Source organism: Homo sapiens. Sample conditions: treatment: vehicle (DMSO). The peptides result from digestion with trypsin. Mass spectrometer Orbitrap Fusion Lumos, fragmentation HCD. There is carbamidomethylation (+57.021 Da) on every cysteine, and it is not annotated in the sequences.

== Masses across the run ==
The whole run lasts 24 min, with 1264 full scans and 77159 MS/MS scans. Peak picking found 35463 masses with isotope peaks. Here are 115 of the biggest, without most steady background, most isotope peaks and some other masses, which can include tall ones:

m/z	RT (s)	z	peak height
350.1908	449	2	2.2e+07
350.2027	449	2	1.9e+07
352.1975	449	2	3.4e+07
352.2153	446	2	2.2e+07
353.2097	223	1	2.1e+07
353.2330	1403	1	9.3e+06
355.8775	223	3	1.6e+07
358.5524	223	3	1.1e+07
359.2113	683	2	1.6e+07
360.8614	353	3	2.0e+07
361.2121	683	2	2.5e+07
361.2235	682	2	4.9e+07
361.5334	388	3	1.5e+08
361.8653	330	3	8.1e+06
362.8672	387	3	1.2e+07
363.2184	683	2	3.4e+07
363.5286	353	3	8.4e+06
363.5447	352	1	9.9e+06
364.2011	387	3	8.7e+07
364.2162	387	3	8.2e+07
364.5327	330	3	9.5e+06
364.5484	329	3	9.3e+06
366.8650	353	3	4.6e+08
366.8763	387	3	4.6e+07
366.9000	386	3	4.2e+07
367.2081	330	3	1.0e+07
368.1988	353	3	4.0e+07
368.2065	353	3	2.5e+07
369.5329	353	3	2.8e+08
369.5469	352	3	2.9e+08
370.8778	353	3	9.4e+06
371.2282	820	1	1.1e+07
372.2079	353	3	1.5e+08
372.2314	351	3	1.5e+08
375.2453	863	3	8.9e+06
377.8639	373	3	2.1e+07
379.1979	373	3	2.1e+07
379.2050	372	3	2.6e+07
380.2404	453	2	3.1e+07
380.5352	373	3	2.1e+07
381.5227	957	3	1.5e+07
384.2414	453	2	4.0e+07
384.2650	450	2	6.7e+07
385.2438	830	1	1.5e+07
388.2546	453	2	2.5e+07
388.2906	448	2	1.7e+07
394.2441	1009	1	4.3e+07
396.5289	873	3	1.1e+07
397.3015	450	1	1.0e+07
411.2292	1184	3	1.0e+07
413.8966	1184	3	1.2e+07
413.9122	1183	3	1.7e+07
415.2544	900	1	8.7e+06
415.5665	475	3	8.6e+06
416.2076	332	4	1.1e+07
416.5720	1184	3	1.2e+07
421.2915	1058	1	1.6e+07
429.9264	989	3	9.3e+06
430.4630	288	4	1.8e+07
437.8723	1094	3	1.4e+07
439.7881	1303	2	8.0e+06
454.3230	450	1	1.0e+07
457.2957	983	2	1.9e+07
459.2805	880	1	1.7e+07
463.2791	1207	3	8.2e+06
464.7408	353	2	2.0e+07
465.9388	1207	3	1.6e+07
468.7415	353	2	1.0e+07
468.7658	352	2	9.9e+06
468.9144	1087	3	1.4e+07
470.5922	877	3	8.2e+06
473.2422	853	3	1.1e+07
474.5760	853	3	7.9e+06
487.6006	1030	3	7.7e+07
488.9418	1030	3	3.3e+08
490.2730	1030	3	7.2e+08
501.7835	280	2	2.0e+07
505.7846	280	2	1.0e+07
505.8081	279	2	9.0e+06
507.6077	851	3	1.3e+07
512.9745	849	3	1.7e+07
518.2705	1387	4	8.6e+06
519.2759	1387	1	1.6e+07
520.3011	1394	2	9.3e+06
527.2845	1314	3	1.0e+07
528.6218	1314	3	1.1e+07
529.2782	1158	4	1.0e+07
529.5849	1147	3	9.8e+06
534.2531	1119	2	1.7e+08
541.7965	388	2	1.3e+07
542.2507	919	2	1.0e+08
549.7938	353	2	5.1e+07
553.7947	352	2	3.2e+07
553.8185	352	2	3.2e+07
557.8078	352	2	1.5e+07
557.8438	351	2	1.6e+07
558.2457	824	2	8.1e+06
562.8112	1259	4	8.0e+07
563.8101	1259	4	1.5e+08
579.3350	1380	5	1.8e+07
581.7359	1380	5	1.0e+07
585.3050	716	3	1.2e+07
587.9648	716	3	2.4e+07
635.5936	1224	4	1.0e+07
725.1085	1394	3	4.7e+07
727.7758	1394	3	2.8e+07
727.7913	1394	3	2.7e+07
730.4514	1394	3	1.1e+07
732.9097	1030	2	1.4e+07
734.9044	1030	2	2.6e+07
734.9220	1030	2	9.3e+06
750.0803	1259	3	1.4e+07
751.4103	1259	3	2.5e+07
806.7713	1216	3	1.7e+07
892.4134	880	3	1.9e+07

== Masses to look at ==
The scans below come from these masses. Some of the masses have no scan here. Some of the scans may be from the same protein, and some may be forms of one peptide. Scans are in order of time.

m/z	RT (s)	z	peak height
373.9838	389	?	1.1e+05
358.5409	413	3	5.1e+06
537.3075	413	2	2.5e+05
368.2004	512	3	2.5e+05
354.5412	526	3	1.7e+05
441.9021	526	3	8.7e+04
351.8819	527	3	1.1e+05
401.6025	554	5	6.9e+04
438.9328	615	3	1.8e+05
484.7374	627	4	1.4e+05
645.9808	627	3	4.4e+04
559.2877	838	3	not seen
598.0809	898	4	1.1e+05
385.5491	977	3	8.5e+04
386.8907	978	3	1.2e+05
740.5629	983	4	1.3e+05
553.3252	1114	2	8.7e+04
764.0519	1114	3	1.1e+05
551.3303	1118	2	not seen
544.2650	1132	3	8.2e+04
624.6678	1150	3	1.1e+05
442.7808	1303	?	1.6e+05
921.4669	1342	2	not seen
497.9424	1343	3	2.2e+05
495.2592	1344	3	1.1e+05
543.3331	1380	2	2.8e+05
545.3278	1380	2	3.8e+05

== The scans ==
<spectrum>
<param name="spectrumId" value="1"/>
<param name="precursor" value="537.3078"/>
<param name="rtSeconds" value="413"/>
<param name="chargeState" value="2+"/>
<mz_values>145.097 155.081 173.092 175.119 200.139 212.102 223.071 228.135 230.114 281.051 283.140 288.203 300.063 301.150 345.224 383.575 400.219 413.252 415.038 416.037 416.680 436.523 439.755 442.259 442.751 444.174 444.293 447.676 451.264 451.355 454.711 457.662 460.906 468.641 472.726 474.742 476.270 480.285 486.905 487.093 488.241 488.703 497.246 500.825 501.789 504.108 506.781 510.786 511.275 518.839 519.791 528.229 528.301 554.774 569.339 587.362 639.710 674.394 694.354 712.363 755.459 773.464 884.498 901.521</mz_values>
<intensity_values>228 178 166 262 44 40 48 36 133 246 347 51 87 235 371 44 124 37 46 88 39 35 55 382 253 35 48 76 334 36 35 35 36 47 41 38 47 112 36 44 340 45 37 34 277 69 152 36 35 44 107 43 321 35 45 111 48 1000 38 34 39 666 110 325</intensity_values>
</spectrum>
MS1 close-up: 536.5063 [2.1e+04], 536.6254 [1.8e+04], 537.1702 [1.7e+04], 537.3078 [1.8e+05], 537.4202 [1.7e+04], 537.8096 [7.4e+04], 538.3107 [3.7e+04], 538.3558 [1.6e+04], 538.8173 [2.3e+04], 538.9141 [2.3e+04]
Top hit: ATQVSK[GG]GIR
Certainty: 0.99
Protein: Gelsolin (GSN, P06396)
Fragment annotation:
ion	m/z
y1	175.119
y2	288.203
y3	345.224
y4	587.362
y5	674.394
y6	773.464
y7	901.521
y7 2+	451.264
y8 2+	501.789
b2	173.092
b3	301.150
b4	400.219
y6-H2O	755.459
y7-NH3	884.498
y7-H2O 2+	442.259
y7-NH3 2+	442.751
b2-H2O	155.081
b3-H2O	283.140
b6-NH3	712.363
a2	145.097
prec-H2O 2+	528.301
internal QV-CO	200.139
internal TQ-H2O	212.102
internal QV	228.135
internal TQ	230.114
internal K[GG]GI	413.252

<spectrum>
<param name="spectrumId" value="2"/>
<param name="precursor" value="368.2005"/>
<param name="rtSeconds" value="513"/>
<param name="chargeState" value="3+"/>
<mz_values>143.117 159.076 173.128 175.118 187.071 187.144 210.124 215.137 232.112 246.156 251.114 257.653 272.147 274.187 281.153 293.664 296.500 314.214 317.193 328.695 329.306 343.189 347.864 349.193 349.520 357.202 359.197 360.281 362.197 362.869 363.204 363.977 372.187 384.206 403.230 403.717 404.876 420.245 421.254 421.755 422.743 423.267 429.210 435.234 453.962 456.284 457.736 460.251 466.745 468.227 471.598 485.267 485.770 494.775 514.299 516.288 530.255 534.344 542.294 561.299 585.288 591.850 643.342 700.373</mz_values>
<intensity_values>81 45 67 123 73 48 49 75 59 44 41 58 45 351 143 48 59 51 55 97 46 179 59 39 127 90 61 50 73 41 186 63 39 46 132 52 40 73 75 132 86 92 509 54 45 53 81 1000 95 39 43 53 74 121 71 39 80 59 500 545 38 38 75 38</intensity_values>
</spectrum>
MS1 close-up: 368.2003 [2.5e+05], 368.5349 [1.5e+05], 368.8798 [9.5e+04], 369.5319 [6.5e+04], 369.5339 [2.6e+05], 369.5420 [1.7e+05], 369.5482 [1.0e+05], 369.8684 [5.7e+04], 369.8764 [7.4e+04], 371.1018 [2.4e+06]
Top hit: K[GG]GEITGEVR
Certainty: 0.65
Other contenders: K[GG]GELTGEVR [0.35]
Protein: Filamin-A (FLNA, P21333) (or a close relative)
Fragment annotation, taking the likeliest candidate:
ion	m/z
y1	175.118
y2	274.187
y3	403.230
y4	460.251
y5	561.299
y5 2+	281.153
b3	429.210
b4	542.294
b5	643.342
y5-H2O 2+	272.147
a4	514.299
prec-H2O 3+	362.197
internal TG	159.076
internal GE	187.071
internal IT-CO	187.144
internal IT	215.137

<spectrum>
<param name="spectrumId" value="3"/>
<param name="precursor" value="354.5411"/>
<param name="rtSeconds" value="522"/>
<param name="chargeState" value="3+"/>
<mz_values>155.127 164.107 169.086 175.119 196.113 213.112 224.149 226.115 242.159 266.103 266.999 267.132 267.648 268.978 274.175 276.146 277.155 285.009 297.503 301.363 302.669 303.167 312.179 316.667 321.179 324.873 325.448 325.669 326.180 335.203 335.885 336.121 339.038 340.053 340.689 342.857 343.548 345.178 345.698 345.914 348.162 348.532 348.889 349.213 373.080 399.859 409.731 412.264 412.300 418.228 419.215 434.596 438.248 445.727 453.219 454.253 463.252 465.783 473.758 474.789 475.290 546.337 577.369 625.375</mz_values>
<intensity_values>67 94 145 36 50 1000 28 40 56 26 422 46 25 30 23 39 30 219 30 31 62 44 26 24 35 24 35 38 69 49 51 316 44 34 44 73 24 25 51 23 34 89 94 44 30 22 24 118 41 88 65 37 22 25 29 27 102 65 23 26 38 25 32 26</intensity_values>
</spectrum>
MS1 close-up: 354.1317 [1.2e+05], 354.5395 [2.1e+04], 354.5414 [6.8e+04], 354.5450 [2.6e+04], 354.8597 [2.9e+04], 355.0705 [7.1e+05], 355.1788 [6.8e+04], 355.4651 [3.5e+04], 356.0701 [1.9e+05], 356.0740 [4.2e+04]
Top hit: K[Label:13C(6)15N(2)]YHNVGLSK[Label:13C(6)15N(2)]
Certainty: 0.70
Other contenders: something else [0.30]
Protein: Heterogeneous nuclear ribonucleoprotein D0 (HNRNPD, Q14103), if the peptide is right
Fragment annotation:
ion	m/z
y1	155.127
y2	242.159
y4	412.264
y6	625.375
y8 2+	463.252
b4 2+	276.146
y2-H2O	224.149

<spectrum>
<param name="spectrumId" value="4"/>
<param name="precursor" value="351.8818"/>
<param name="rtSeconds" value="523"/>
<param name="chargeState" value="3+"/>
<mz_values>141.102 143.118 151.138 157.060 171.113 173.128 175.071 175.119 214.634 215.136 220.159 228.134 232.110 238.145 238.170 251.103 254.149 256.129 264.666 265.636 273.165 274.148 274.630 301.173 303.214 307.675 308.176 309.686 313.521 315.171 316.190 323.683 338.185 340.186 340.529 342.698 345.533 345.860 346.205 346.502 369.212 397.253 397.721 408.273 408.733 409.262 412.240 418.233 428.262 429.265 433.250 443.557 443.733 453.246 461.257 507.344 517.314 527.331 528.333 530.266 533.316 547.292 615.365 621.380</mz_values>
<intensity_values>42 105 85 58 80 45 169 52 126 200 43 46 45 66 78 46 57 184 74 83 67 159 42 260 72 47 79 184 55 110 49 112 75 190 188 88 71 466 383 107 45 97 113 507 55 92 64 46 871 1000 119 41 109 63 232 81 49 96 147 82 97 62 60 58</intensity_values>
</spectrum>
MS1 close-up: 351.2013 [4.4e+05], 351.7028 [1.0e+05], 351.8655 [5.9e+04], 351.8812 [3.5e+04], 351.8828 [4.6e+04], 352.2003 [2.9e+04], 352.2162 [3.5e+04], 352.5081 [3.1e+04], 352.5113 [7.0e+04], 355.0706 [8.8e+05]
Top hit: K[Label:2H(4)]YHNVGLSK[Label:2H(4)]
Certainty: 0.98
Protein: Heterogeneous nuclear ribonucleoprotein D0 (HNRNPD, Q14103)
Fragment annotation:
ion	m/z
y1	151.138
y2	238.170
y4	408.273
y5	507.344
y6	621.380
y8 2+	461.257
b3	433.250
b4	547.292
b4 2+	274.148
b5 2+	323.683
b7 2+	408.733
y2-H2O	220.159
b4-NH3	530.266
b4-NH3 2+	265.636
b5-NH3 2+	315.171
b8-NH3 2+	443.733
prec-NH3 3+	346.205

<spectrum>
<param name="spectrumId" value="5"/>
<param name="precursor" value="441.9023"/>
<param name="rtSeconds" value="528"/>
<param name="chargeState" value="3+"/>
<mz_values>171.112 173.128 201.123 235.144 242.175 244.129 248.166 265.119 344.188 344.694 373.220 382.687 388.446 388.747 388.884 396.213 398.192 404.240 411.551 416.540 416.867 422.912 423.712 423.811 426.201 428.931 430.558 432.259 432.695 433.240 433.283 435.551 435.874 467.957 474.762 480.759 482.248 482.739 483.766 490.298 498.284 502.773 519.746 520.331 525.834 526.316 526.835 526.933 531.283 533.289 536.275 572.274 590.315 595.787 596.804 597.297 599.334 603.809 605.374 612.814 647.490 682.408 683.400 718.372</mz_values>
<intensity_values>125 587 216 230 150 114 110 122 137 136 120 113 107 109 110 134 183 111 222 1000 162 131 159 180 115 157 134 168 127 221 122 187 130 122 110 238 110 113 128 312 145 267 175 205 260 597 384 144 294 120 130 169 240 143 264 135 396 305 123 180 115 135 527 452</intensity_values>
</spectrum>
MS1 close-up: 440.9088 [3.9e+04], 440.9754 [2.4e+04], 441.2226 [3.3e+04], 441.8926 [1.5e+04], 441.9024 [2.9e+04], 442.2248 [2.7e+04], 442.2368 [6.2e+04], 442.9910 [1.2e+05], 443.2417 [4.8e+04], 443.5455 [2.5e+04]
Top hit: VYTK[GG]GAGSGELK
Certainty: 0.99
Protein: Filamin-A (FLNA, P21333)
Fragment annotation:
ion	m/z
y5	533.289
y6	590.315
y8	718.372
y9 2+	480.759
y10 2+	531.283
y11 2+	612.814
y11-H2O 2+	603.809
a2	235.144

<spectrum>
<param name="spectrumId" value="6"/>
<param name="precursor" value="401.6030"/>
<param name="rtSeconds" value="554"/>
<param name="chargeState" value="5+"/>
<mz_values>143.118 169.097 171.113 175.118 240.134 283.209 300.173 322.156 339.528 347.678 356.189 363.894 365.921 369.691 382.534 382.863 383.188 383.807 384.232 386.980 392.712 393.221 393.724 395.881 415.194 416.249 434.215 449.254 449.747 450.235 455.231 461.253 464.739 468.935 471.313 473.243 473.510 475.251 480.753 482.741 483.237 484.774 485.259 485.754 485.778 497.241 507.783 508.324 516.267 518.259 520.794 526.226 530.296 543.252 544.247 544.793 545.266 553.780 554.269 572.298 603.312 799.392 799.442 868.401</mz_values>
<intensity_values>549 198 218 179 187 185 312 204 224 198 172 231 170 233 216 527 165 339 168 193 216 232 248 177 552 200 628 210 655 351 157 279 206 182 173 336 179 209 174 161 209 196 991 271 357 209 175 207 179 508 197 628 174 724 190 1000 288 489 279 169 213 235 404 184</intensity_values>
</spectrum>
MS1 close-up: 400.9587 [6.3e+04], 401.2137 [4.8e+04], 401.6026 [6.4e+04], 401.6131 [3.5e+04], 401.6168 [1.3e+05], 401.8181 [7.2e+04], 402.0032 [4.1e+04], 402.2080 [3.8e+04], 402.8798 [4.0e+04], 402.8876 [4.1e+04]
Top hit: unknown

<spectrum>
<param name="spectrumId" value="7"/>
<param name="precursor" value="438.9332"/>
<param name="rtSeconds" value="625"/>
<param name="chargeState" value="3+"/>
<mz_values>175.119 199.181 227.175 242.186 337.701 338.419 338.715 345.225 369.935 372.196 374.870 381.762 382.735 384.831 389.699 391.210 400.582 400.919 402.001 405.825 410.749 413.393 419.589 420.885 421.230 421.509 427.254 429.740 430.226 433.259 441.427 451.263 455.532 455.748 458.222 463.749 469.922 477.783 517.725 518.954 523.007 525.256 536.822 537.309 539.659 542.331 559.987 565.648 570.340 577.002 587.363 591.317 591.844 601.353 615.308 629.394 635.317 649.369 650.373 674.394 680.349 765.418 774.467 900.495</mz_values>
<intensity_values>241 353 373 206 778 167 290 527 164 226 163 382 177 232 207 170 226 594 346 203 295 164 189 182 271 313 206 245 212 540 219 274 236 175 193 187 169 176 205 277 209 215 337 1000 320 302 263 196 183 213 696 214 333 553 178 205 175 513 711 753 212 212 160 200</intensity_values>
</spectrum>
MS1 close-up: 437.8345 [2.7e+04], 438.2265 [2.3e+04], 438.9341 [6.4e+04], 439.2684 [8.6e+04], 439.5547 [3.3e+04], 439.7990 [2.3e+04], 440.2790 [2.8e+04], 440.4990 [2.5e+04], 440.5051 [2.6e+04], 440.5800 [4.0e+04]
Against scan 1, the neutral mass is about 241.18 Da heavier. Recurring here: scan 1's y1, y3, y4, y5 and y7 2+. Shifted by that mass: that scan's b3 to 542.331 (b5 here).
Top hit: LKATQVSK[GG]GIR
Certainty: 0.99
Protein: Gelsolin (GSN, P06396)
Fragment annotation:
ion	m/z
y1	175.119
y3	345.225
y4	587.363
y5	674.394
y5 2+	337.701
y7 2+	451.263
y9 2+	537.309
y10 2+	601.353
b2	242.186
b5	542.331
y4-NH3	570.340
prec-NH3 3+	433.259

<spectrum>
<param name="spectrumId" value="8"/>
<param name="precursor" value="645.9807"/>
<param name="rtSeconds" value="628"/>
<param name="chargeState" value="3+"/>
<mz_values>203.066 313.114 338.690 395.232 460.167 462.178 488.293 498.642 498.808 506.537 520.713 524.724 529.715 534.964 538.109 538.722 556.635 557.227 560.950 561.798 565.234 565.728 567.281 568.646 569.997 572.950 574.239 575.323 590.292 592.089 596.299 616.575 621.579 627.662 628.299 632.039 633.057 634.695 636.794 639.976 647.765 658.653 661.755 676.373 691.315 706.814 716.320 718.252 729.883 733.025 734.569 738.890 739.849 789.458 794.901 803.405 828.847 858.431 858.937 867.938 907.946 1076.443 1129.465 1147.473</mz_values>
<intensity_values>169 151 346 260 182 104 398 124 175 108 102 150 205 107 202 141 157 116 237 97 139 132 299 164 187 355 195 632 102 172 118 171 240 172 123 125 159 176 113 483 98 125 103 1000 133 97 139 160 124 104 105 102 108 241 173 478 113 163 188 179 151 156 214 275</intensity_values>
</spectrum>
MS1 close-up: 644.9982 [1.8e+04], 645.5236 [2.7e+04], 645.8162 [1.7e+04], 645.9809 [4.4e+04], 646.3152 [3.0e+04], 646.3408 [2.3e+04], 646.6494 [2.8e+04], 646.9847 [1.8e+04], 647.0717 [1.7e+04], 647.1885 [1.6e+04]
Top hit: DSQEEEKTEALTSAK[GG]R
Certainty: 0.99
Protein: Gelsolin (GSN, P06396)
Fragment annotation:
ion	m/z
y3	488.293
y4	575.323
y5	676.373
y5 2+	338.690
y6	789.458
y6 2+	395.232
y12 2+	738.890
y13 2+	803.405
b2	203.066
b4	460.167
b6	718.252
b9	1076.443
b9 2+	538.722
b10	1147.473
b10 2+	574.239
y12-H2O 2+	729.883
y13-NH3 2+	794.901
y14-H2O 2+	858.431
b3-H2O	313.114
b9-H2O 2+	529.715
b10-H2O	1129.465
b10-H2O 2+	565.234
b10-NH3 2+	565.728
prec-H2O 3+	639.976
y14-H2O 2+ iso1	858.937

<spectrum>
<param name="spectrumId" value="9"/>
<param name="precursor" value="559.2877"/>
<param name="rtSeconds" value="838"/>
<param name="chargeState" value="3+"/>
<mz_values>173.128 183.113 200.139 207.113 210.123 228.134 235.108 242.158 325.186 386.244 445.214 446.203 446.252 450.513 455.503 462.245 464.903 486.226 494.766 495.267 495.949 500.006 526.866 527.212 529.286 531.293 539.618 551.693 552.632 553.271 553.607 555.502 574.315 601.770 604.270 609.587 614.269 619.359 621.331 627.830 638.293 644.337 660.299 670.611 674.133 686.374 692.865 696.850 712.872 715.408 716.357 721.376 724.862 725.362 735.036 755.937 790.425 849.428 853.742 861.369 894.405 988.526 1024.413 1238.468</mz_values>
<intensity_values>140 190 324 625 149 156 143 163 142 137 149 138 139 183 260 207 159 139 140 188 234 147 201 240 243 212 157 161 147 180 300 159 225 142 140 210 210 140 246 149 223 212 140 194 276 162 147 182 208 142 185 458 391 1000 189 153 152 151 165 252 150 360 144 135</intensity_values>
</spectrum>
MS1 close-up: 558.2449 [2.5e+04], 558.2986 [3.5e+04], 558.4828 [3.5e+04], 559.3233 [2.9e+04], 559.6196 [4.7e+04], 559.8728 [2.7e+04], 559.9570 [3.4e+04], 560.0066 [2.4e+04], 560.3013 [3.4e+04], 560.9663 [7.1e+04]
Top hit: AYGPGIEPTGNMVK[GG]K
Certainty: 0.60
Other contenders: AYGPGIEPTGNMVKK[GG] [0.35]
Protein: Filamin-A (FLNA, P21333)
Fragment annotation, taking the likeliest candidate:
ion	m/z
y4	619.359
y6	790.425
y8	988.526
y8 2+	494.766
y11 2+	644.337
y12 2+	692.865
y12 3+	462.245
y13 2+	721.376
b2	235.108
b5	446.203
a2	207.113
prec-NH3 3+	553.607
internal GPGI	325.186

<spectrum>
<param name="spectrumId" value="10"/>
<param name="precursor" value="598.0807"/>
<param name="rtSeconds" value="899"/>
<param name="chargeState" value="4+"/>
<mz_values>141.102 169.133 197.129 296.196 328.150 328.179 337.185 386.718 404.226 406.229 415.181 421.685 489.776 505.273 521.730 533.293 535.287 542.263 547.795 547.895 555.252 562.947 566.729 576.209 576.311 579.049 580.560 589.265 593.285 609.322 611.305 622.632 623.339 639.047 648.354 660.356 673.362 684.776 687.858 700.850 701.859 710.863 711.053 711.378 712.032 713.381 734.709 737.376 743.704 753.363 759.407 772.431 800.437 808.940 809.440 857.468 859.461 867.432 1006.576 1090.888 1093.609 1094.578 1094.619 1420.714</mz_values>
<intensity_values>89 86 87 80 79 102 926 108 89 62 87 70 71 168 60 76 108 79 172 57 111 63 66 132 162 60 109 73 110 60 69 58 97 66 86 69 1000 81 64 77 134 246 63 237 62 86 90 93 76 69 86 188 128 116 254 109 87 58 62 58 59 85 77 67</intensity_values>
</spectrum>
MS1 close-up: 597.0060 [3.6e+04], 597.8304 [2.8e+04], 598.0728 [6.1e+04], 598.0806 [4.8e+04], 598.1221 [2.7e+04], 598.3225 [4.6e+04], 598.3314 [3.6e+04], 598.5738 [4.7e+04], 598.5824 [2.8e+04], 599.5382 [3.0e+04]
Top hit: unknown

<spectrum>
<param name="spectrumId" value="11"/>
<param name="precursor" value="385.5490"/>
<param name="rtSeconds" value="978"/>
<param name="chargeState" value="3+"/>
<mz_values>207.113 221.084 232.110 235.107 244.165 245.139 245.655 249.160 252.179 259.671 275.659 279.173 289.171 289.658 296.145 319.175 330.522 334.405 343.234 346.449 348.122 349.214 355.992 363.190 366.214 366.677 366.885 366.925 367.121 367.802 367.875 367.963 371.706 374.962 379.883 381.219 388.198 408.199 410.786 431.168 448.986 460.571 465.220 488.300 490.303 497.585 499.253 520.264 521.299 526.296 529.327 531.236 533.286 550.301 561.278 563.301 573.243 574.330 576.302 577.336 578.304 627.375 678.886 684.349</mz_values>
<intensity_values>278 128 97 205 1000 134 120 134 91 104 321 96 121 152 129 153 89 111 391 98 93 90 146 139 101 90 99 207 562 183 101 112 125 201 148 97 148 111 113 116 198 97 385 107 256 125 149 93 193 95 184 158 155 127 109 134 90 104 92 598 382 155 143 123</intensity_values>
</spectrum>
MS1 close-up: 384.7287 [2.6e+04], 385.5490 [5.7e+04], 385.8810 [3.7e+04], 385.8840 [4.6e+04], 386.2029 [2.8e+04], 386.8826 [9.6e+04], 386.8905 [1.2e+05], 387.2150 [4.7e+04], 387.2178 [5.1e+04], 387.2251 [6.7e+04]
Top hit: NGHVGISFVPK
Certainty: 0.99
Protein: Filamin-A (FLNA, P21333)
Fragment annotation:
ion	m/z
y2	244.165
y3	343.234
y4	490.303
y4 2+	245.655
y5	577.336
y5 2+	289.171
b4	408.199
b5	465.220
b6	578.304
b6 2+	289.658
b6-NH3	561.278

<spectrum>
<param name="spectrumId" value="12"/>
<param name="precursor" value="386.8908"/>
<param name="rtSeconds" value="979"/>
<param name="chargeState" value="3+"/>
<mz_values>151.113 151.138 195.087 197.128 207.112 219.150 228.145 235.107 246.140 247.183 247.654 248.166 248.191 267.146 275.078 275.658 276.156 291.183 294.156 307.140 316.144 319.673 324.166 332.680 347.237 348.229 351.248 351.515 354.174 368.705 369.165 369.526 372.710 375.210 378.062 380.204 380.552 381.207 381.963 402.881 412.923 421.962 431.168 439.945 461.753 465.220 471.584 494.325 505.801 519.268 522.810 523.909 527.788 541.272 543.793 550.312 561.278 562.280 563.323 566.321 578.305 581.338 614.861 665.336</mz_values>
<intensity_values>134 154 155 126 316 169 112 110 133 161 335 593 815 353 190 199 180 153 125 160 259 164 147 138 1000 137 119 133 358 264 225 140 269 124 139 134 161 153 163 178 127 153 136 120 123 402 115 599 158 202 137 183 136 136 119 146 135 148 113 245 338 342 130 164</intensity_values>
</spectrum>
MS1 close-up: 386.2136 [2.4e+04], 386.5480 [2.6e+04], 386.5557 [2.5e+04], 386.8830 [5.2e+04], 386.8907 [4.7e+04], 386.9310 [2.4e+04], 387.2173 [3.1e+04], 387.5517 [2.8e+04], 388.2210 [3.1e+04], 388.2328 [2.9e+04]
Compared with scan 11, the neutral mass is about 4.03 Da heavier. Recurring here: scan 11's b5 and b6. Shifted by that mass, divided by the ion's charge: that scan's y2 to 248.191, y4 to 494.325, y5 2+ to 291.183.
Top hit: NGHVGISFVPK[Label:2H(4)]
Certainty: 0.98
Protein: Filamin-A (FLNA, P21333)
Fragment annotation:
ion	m/z
y1	151.138
y2	248.191
y4	494.325
y5 2+	291.183
y10 2+	522.810
b5	465.220
b6	578.305
b7	665.336
b6-NH3	561.278
b7-H2O 2+	324.166
a6	550.312
internal GHV	294.156

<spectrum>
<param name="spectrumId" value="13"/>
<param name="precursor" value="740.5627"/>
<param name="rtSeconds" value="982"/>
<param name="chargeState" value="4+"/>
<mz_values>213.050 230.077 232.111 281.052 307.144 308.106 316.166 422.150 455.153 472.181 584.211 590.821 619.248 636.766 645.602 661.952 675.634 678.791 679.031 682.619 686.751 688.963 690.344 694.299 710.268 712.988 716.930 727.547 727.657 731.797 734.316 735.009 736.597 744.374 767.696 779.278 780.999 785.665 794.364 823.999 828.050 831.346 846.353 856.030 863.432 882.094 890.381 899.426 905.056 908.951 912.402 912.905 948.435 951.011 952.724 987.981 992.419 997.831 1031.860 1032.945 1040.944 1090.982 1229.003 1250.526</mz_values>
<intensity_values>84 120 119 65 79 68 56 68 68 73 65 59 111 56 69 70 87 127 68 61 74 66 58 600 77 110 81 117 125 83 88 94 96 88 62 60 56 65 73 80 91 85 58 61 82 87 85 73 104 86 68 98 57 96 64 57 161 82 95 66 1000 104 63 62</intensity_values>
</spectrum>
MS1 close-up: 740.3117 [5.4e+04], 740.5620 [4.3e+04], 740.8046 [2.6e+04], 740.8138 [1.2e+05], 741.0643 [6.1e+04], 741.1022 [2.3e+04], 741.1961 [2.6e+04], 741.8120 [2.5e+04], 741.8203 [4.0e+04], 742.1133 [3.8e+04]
Top hit: DNQNFCVPCYEK[GG]QHAMQCVQCK with an M+1 precursor
Certainty: 0.90
Protein: Four and a half LIM domains protein 2 (FHL2, Q14192)
Fragment annotation:
ion	m/z
y2	307.144
y5	694.299
y13 2+	912.402
y14 2+	992.419
y14 3+	661.952
y15 2+	1040.944
b2	230.077
b4	472.181
b5	619.248
b6	779.278
b14 3+	645.602
y10-NH3 2+	636.766
b2-NH3	213.050
b4-NH3	455.153
internal FC	308.106
internal NFC	422.150
y13 2+ iso1	912.905

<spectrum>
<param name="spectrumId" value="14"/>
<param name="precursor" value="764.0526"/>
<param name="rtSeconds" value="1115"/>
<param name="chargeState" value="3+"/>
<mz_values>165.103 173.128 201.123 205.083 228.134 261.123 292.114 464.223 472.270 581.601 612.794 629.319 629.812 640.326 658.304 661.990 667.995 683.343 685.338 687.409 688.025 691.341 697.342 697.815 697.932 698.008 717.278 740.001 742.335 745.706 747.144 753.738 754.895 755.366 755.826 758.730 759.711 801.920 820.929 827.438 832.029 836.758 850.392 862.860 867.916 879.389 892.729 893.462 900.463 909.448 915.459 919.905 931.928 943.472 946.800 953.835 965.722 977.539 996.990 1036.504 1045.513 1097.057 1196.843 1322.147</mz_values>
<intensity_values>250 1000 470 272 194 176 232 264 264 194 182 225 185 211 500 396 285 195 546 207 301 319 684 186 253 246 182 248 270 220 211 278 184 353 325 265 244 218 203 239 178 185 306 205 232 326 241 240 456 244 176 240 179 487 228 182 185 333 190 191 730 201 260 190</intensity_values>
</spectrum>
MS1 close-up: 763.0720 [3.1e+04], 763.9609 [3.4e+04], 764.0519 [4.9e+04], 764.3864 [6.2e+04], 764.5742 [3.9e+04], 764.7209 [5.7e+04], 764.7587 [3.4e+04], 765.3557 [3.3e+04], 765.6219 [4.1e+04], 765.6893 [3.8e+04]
Top hit: SLPYGTAMEKAQLK[GG]PPATSDA
Certainty: 0.60
Other contenders: SLPYGTAMEK[GG]AQLKPPATSDA [0.30]
Protein: Integrin alpha-5 (ITGA5, P08648)
Fragment annotation, taking the likeliest candidate:
ion	m/z
y2	205.083
y3	292.114
y7	658.304
y17 2+	915.459
y18 2+	996.990
y19 2+	1045.513
y19 3+	697.342
b2	201.123
y19-H2O 2+	1036.504
a2	173.128

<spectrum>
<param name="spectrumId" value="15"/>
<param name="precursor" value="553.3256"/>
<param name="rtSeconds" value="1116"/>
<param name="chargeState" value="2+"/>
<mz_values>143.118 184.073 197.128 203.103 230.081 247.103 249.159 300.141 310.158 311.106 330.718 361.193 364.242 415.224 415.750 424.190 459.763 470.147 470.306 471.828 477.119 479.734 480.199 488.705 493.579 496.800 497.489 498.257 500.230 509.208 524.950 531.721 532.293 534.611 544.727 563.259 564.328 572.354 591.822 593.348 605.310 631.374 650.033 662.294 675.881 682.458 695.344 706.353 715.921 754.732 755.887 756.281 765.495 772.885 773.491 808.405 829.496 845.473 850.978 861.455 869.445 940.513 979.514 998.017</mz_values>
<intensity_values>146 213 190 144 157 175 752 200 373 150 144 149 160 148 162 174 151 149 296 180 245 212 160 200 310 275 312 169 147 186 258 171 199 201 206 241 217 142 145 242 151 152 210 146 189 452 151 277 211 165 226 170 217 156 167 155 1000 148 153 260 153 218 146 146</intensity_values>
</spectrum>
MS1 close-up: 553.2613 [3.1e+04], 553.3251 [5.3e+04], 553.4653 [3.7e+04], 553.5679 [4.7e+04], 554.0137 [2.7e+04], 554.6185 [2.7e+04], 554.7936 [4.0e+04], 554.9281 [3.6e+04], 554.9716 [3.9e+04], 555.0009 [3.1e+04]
Top hit: no confident match

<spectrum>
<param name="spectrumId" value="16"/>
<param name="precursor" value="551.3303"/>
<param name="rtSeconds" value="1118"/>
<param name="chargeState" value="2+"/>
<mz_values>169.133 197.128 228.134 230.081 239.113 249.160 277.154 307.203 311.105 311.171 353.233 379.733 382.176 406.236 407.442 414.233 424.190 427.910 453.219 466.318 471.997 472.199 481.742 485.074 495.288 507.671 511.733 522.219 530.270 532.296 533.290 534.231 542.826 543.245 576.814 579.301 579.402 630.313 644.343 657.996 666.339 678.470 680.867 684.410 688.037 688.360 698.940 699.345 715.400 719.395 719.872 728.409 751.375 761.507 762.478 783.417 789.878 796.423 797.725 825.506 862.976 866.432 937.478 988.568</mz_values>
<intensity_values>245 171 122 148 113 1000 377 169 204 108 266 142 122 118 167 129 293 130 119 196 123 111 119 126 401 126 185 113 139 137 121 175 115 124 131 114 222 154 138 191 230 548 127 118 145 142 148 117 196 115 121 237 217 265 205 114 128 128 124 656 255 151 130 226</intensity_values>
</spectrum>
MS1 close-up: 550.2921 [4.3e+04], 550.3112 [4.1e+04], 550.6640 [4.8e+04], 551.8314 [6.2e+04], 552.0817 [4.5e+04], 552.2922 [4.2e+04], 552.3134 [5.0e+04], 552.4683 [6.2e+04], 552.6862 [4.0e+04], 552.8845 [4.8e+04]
Top hit: LYM[Oxidation]VLITTK[Label:2H(4)]
Certainty: 0.99
Protein: Coatomer subunit delta (ARCN1, P48444)
Fragment annotation:
ion	m/z
y3	353.233
y4	466.318
y5	579.402
y6	678.470
y7	825.506
y8	988.568
b2	277.154
b3	424.190
y7-CH4SO	761.507
a2	249.160

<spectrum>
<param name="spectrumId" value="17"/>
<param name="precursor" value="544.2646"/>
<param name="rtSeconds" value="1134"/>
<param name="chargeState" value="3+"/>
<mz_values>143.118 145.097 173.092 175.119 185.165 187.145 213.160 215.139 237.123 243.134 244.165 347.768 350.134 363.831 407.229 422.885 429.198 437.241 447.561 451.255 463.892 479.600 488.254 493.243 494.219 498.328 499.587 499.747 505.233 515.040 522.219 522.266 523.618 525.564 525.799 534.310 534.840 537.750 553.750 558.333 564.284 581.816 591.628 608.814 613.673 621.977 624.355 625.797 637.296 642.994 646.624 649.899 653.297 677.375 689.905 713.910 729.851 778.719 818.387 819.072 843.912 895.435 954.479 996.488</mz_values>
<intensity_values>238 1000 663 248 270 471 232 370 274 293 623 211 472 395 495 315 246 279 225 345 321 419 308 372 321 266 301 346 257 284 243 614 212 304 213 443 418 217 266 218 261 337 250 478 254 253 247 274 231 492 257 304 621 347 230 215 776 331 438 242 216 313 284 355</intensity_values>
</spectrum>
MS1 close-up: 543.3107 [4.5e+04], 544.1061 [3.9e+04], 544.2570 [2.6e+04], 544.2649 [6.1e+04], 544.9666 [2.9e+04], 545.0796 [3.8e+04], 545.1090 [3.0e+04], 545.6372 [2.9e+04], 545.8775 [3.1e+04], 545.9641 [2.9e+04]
Top hit: TASDFITK[GG]MDYPK
Certainty: 0.99
Protein: Gelsolin (GSN, P06396)
Fragment annotation:
ion	m/z
y2	244.165
y3	407.229
y5	653.297
y6	895.435
y7	996.488
y11 2+	729.851
b2	173.092
b5	522.219
y4-NH3	505.233
a2	145.097
internal SDF	350.134

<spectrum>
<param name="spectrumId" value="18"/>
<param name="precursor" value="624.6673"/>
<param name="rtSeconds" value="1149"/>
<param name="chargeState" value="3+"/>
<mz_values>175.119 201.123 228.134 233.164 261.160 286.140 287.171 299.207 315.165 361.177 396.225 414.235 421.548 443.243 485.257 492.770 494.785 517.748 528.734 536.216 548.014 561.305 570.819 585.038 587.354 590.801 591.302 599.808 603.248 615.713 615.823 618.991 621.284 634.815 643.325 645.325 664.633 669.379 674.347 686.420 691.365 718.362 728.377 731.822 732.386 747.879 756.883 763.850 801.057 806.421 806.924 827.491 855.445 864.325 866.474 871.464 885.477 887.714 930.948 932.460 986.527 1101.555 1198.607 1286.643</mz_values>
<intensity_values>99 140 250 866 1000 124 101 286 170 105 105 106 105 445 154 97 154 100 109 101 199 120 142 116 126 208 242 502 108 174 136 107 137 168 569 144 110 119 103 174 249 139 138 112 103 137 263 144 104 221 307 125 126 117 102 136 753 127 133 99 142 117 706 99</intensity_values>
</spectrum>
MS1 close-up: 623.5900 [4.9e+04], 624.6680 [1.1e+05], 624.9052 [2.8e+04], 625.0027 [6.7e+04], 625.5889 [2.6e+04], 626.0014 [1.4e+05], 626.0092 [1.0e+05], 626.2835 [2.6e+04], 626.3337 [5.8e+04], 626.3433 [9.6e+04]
Top hit: IFVGGLSPDTPEEK[GG]IR
Certainty: 0.99
Protein: Heterogeneous nuclear ribonucleoprotein D0 (HNRNPD, Q14103)
Fragment annotation:
ion	m/z
y1	175.119
y6	885.477
y6 2+	443.243
y7	986.527
y8	1101.555
y9	1198.607
y9 2+	599.808
y10 2+	643.325
y12 2+	728.377
y13 2+	756.883
y14 2+	806.421
b2	261.160
b6	587.354
y7-NH3 2+	485.257
y9-H2O 2+	590.801
y10-NH3 2+	634.815
y13-H2O 2+	747.879
a2	233.164
prec-NH3 3+	618.991
internal LS	201.123
internal GGL	228.134
internal GGLS	315.165
y9-H2O 2+ iso1	591.302
y14 2+ iso1	806.924

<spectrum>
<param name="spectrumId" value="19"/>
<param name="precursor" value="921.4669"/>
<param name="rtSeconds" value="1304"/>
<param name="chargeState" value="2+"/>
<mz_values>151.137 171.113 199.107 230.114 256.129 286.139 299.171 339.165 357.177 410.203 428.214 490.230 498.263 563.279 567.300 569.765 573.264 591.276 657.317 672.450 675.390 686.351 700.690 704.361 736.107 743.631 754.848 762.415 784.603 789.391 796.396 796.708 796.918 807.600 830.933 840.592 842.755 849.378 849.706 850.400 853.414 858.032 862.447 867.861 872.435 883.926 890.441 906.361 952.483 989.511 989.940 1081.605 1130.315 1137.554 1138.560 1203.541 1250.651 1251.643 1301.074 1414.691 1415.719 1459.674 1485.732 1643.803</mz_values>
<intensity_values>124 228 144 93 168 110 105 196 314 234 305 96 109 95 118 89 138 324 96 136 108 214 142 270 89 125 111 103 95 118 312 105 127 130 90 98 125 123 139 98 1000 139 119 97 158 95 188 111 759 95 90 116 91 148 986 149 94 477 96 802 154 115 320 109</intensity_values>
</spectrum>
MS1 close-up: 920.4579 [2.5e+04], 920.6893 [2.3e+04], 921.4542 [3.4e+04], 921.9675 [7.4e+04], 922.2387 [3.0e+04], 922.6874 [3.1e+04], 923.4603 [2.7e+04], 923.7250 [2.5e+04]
Top hit: TPSAAYLWVGTGASEAEK[Label:2H(4)]
Certainty: 0.99
Protein: Gelsolin (GSN, P06396)
Fragment annotation:
ion	m/z
y1	151.137
y5	567.300
y8	796.396
y9	853.414
y10	952.483
y11	1138.560
y12	1251.643
y13	1414.691
y14	1485.732
y16	1643.803
b2	199.107
b3	286.139
b4	357.177
b5	428.214
b6	591.276
b7	704.361
b8	890.441
b9	989.511
b4-H2O	339.165
b5-H2O	410.203
b6-H2O	573.264
b7-H2O	686.351
b8-H2O	872.435
a2	171.113
a6	563.279
a8	862.447
internal SAA	230.114
internal PSA	256.129
internal PSAAY	490.230

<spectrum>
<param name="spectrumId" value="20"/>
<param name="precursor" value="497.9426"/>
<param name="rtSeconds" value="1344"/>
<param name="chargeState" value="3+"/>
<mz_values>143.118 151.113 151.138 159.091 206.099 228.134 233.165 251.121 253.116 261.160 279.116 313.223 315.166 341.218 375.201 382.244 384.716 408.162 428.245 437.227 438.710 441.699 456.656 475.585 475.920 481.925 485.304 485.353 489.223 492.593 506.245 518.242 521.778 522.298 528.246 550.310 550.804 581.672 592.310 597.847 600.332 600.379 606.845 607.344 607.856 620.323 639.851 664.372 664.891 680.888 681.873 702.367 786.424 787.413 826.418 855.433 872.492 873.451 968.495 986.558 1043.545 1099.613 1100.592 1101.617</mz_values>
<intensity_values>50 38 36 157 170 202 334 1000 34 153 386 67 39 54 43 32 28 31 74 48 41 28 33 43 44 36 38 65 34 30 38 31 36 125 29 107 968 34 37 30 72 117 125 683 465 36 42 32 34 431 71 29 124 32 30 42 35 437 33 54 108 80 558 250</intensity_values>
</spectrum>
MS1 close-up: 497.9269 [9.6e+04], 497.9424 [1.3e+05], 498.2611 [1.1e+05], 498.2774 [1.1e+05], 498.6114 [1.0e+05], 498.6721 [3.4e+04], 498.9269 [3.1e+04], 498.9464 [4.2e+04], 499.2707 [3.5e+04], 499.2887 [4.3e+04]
Top hit: MFIGGLSWDTTK[Label:2H(4)]K[Label:2H(4)]
Certainty: 0.99
Protein: Heterogeneous nuclear ribonucleoprotein D0 (HNRNPD, Q14103)
Fragment annotation:
ion	m/z
y1	151.138
y4	485.353
y5	600.379
y8	986.558
y9 2+	522.298
y10 2+	550.804
y11 2+	607.344
y12 2+	680.888
b2	279.116
b5	506.245
y7-H2O 2+	428.245
a2	251.121
internal IGG	228.134
internal FI-CO	233.165
internal FI	261.160
internal GGLS	315.166
internal IGGL	341.218
internal FIGG	375.201
W immonium	159.091

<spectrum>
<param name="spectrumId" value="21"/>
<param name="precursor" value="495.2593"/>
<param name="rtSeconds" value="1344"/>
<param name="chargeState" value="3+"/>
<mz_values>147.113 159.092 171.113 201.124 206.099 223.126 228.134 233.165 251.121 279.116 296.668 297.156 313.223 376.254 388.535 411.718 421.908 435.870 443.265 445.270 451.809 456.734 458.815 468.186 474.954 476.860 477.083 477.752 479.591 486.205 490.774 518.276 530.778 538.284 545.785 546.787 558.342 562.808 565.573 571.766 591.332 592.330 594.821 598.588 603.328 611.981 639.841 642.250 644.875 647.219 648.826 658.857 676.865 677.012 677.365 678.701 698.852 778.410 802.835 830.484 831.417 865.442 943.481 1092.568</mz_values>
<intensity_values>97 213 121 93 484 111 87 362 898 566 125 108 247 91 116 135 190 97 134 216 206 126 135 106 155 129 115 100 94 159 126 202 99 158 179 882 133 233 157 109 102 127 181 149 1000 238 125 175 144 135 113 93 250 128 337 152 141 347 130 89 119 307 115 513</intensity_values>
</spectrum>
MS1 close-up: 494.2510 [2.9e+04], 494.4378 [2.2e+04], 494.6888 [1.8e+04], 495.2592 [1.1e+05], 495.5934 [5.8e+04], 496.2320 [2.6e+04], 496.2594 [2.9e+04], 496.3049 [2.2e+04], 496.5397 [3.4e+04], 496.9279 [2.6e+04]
Relative to scan 20, this peptide measures about 8.05 Da lighter. Shared peaks include that scan's b2. Shifted by that mass, divided by the ion's charge: that scan's y5 to 592.330, y9 2+ to 518.276, y10 2+ to 546.787, y11 2+ to 603.328, y12 2+ to 676.865.
Top hit: MFIGGLSWDTTKK
Certainty: 0.99
Protein: Heterogeneous nuclear ribonucleoprotein D0 (HNRNPD, Q14103)
Fragment annotation:
ion	m/z
y1	147.113
y3	376.254
y5	592.330
y5 2+	296.668
y6	778.410
y7	865.442
y9 2+	518.276
y10	1092.568
y10 2+	546.787
y11 2+	603.328
y12 2+	676.865
b2	279.116
y11-NH3 2+	594.821
a2	251.121
internal IG	171.113
internal LS	201.124
internal IGG	228.134
W immonium	159.092
y12 2+ iso1	677.365

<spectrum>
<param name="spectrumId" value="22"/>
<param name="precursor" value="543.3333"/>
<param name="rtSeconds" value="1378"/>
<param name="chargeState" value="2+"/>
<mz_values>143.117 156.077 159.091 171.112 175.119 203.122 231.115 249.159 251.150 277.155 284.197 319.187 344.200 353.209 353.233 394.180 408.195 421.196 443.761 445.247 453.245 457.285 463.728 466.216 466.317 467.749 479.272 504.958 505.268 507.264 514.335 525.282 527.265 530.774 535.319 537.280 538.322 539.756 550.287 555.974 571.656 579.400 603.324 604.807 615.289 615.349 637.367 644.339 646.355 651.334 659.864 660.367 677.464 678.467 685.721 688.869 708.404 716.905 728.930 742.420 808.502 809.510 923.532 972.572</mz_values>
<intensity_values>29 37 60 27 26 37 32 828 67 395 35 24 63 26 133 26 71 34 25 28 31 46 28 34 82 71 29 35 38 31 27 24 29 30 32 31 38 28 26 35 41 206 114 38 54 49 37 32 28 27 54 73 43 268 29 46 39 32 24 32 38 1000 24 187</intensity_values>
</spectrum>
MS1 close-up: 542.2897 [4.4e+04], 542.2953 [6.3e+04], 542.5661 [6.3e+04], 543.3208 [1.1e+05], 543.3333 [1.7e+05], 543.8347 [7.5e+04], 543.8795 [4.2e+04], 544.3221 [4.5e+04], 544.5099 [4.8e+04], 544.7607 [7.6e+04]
Relative to scan 16, this peptide measures about 15.99 Da lighter. The peaks in common include scan 16's b2, y3, y4, y5 and y6. Shifted by that mass: scan 16's b3 to 408.195, y7 to 809.510, y8 to 972.572.
Top hit: LYMVLITTK[Label:2H(4)]
Certainty: 0.99
Protein: Coatomer subunit delta (ARCN1, P48444)
Fragment annotation:
ion	m/z
y3	353.233
y4	466.317
y5	579.400
y6	678.467
y7	809.510
y8	972.572
b2	277.155
b3	408.195
b4	507.264
a2	249.159
a4	479.272
internal MV-CO	203.122
internal MV	231.115
internal MVL	344.200
internal YMV	394.180
internal MVLI	457.285

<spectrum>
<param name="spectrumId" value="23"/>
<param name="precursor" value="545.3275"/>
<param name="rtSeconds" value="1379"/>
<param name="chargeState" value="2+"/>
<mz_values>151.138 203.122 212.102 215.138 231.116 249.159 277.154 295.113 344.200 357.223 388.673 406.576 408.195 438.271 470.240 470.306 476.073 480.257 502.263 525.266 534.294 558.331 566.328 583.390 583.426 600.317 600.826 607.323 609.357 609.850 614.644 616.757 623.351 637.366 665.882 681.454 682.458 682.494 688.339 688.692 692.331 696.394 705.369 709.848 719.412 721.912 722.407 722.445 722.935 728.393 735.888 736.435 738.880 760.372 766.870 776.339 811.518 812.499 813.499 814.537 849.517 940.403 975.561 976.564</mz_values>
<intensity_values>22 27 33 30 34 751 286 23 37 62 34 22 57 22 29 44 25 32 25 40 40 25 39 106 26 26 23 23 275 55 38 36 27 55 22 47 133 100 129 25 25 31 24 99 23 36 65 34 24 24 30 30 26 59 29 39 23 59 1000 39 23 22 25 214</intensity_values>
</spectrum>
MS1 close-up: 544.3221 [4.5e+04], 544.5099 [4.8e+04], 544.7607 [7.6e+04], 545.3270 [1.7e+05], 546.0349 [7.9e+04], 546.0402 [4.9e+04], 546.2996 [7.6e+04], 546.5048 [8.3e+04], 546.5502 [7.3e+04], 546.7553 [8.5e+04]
Relative to scan 22, the neutral mass is about 3.99 Da heavier. The peaks in common include scan 22's b2 and b3. Moved by the same mass: that scan's y3 to 357.223, y4 to 470.306, y5 to 583.390, y6 to 682.458, y7 to 813.499.
Top hit: LYMVLITTK[Label:13C(6)15N(2)]
Certainty: 0.99
Protein: Coatomer subunit delta (ARCN1, P48444)
Fragment annotation:
ion	m/z
y3	357.223
y4	470.306
y5	583.390
y6	682.458
y7	813.499
y8	976.564
b2	277.154
b3	408.195
a2	249.159
internal MV-CO	203.122
internal IT	215.138
internal MV	231.116
internal YM	295.113
internal MVL	344.200

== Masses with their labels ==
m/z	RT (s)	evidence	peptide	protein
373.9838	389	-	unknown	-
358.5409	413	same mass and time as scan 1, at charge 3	ATQVSK[GG]GIR	GSN
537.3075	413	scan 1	ATQVSK[GG]GIR	GSN
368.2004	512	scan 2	K[GG]GEITGEVR (I or L uncertain)	FLNA (or a close relative)
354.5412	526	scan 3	K[Label:13C(6)15N(2)]YHNVGLSK[Label:13C(6)15N(2)] (uncertain)	HNRNPD, if the peptide is right
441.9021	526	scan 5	VYTK[GG]GAGSGELK	FLNA
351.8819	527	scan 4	K[Label:2H(4)]YHNVGLSK[Label:2H(4)]	HNRNPD
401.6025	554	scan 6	unknown	-
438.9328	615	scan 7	LKATQVSK[GG]GIR	GSN
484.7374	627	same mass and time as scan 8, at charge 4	DSQEEEKTEALTSAK[GG]R	GSN
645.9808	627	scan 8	DSQEEEKTEALTSAK[GG]R	GSN
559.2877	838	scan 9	AYGPGIEPTGNMVK[GG]K (site uncertain)	FLNA
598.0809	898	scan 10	unknown	-
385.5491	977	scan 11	NGHVGISFVPK	FLNA
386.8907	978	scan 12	NGHVGISFVPK[Label:2H(4)]	FLNA
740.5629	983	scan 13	DNQNFCVPCYEK[GG]QHAMQCVQCK with an M+1 precursor	FHL2
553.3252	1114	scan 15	unknown	-
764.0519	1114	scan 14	SLPYGTAMEKAQLK[GG]PPATSDA (site uncertain)	ITGA5
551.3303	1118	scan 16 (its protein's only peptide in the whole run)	LYM[Oxidation]VLITTK[Label:2H(4)]	ARCN1 (rests on one peptide)
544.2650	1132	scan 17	TASDFITK[GG]MDYPK	GSN
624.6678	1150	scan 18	IFVGGLSPDTPEEK[GG]IR	HNRNPD
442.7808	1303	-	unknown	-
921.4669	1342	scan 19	TPSAAYLWVGTGASEAEK[Label:2H(4)]	GSN
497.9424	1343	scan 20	MFIGGLSWDTTK[Label:2H(4)]K[Label:2H(4)]	HNRNPD
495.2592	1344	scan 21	MFIGGLSWDTTKK	HNRNPD
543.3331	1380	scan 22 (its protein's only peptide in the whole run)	LYMVLITTK[Label:2H(4)]	ARCN1 (rests on one peptide)
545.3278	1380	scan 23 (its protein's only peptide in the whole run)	LYMVLITTK[Label:13C(6)15N(2)]	ARCN1 (rests on one peptide)

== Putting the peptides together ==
- Scans 1, 7, 8, 17 and 19: 5 peptides of Gelsolin (GSN, P06396). These scans cover residues 238-248, 361-373, 598-615 and 714-729 of its 782 residues.
- Scans 2, 5, 9, 11 and 12: 4 peptides of Filamin-A (FLNA, P21333). These scans cover residues 286-300, 505-516, 1801-1809 and 2004-2014 of its 2647 residues. 1 of the peptides could also come from a close relative.
- Scans 4, 18, 20 and 21: 3 peptides of Heterogeneous nuclear ribonucleoprotein D0 (HNRNPD, Q14103). These scans cover residues 99-111, 184-199 and 243-251 of its 355 residues. Scan 3 may belong here too.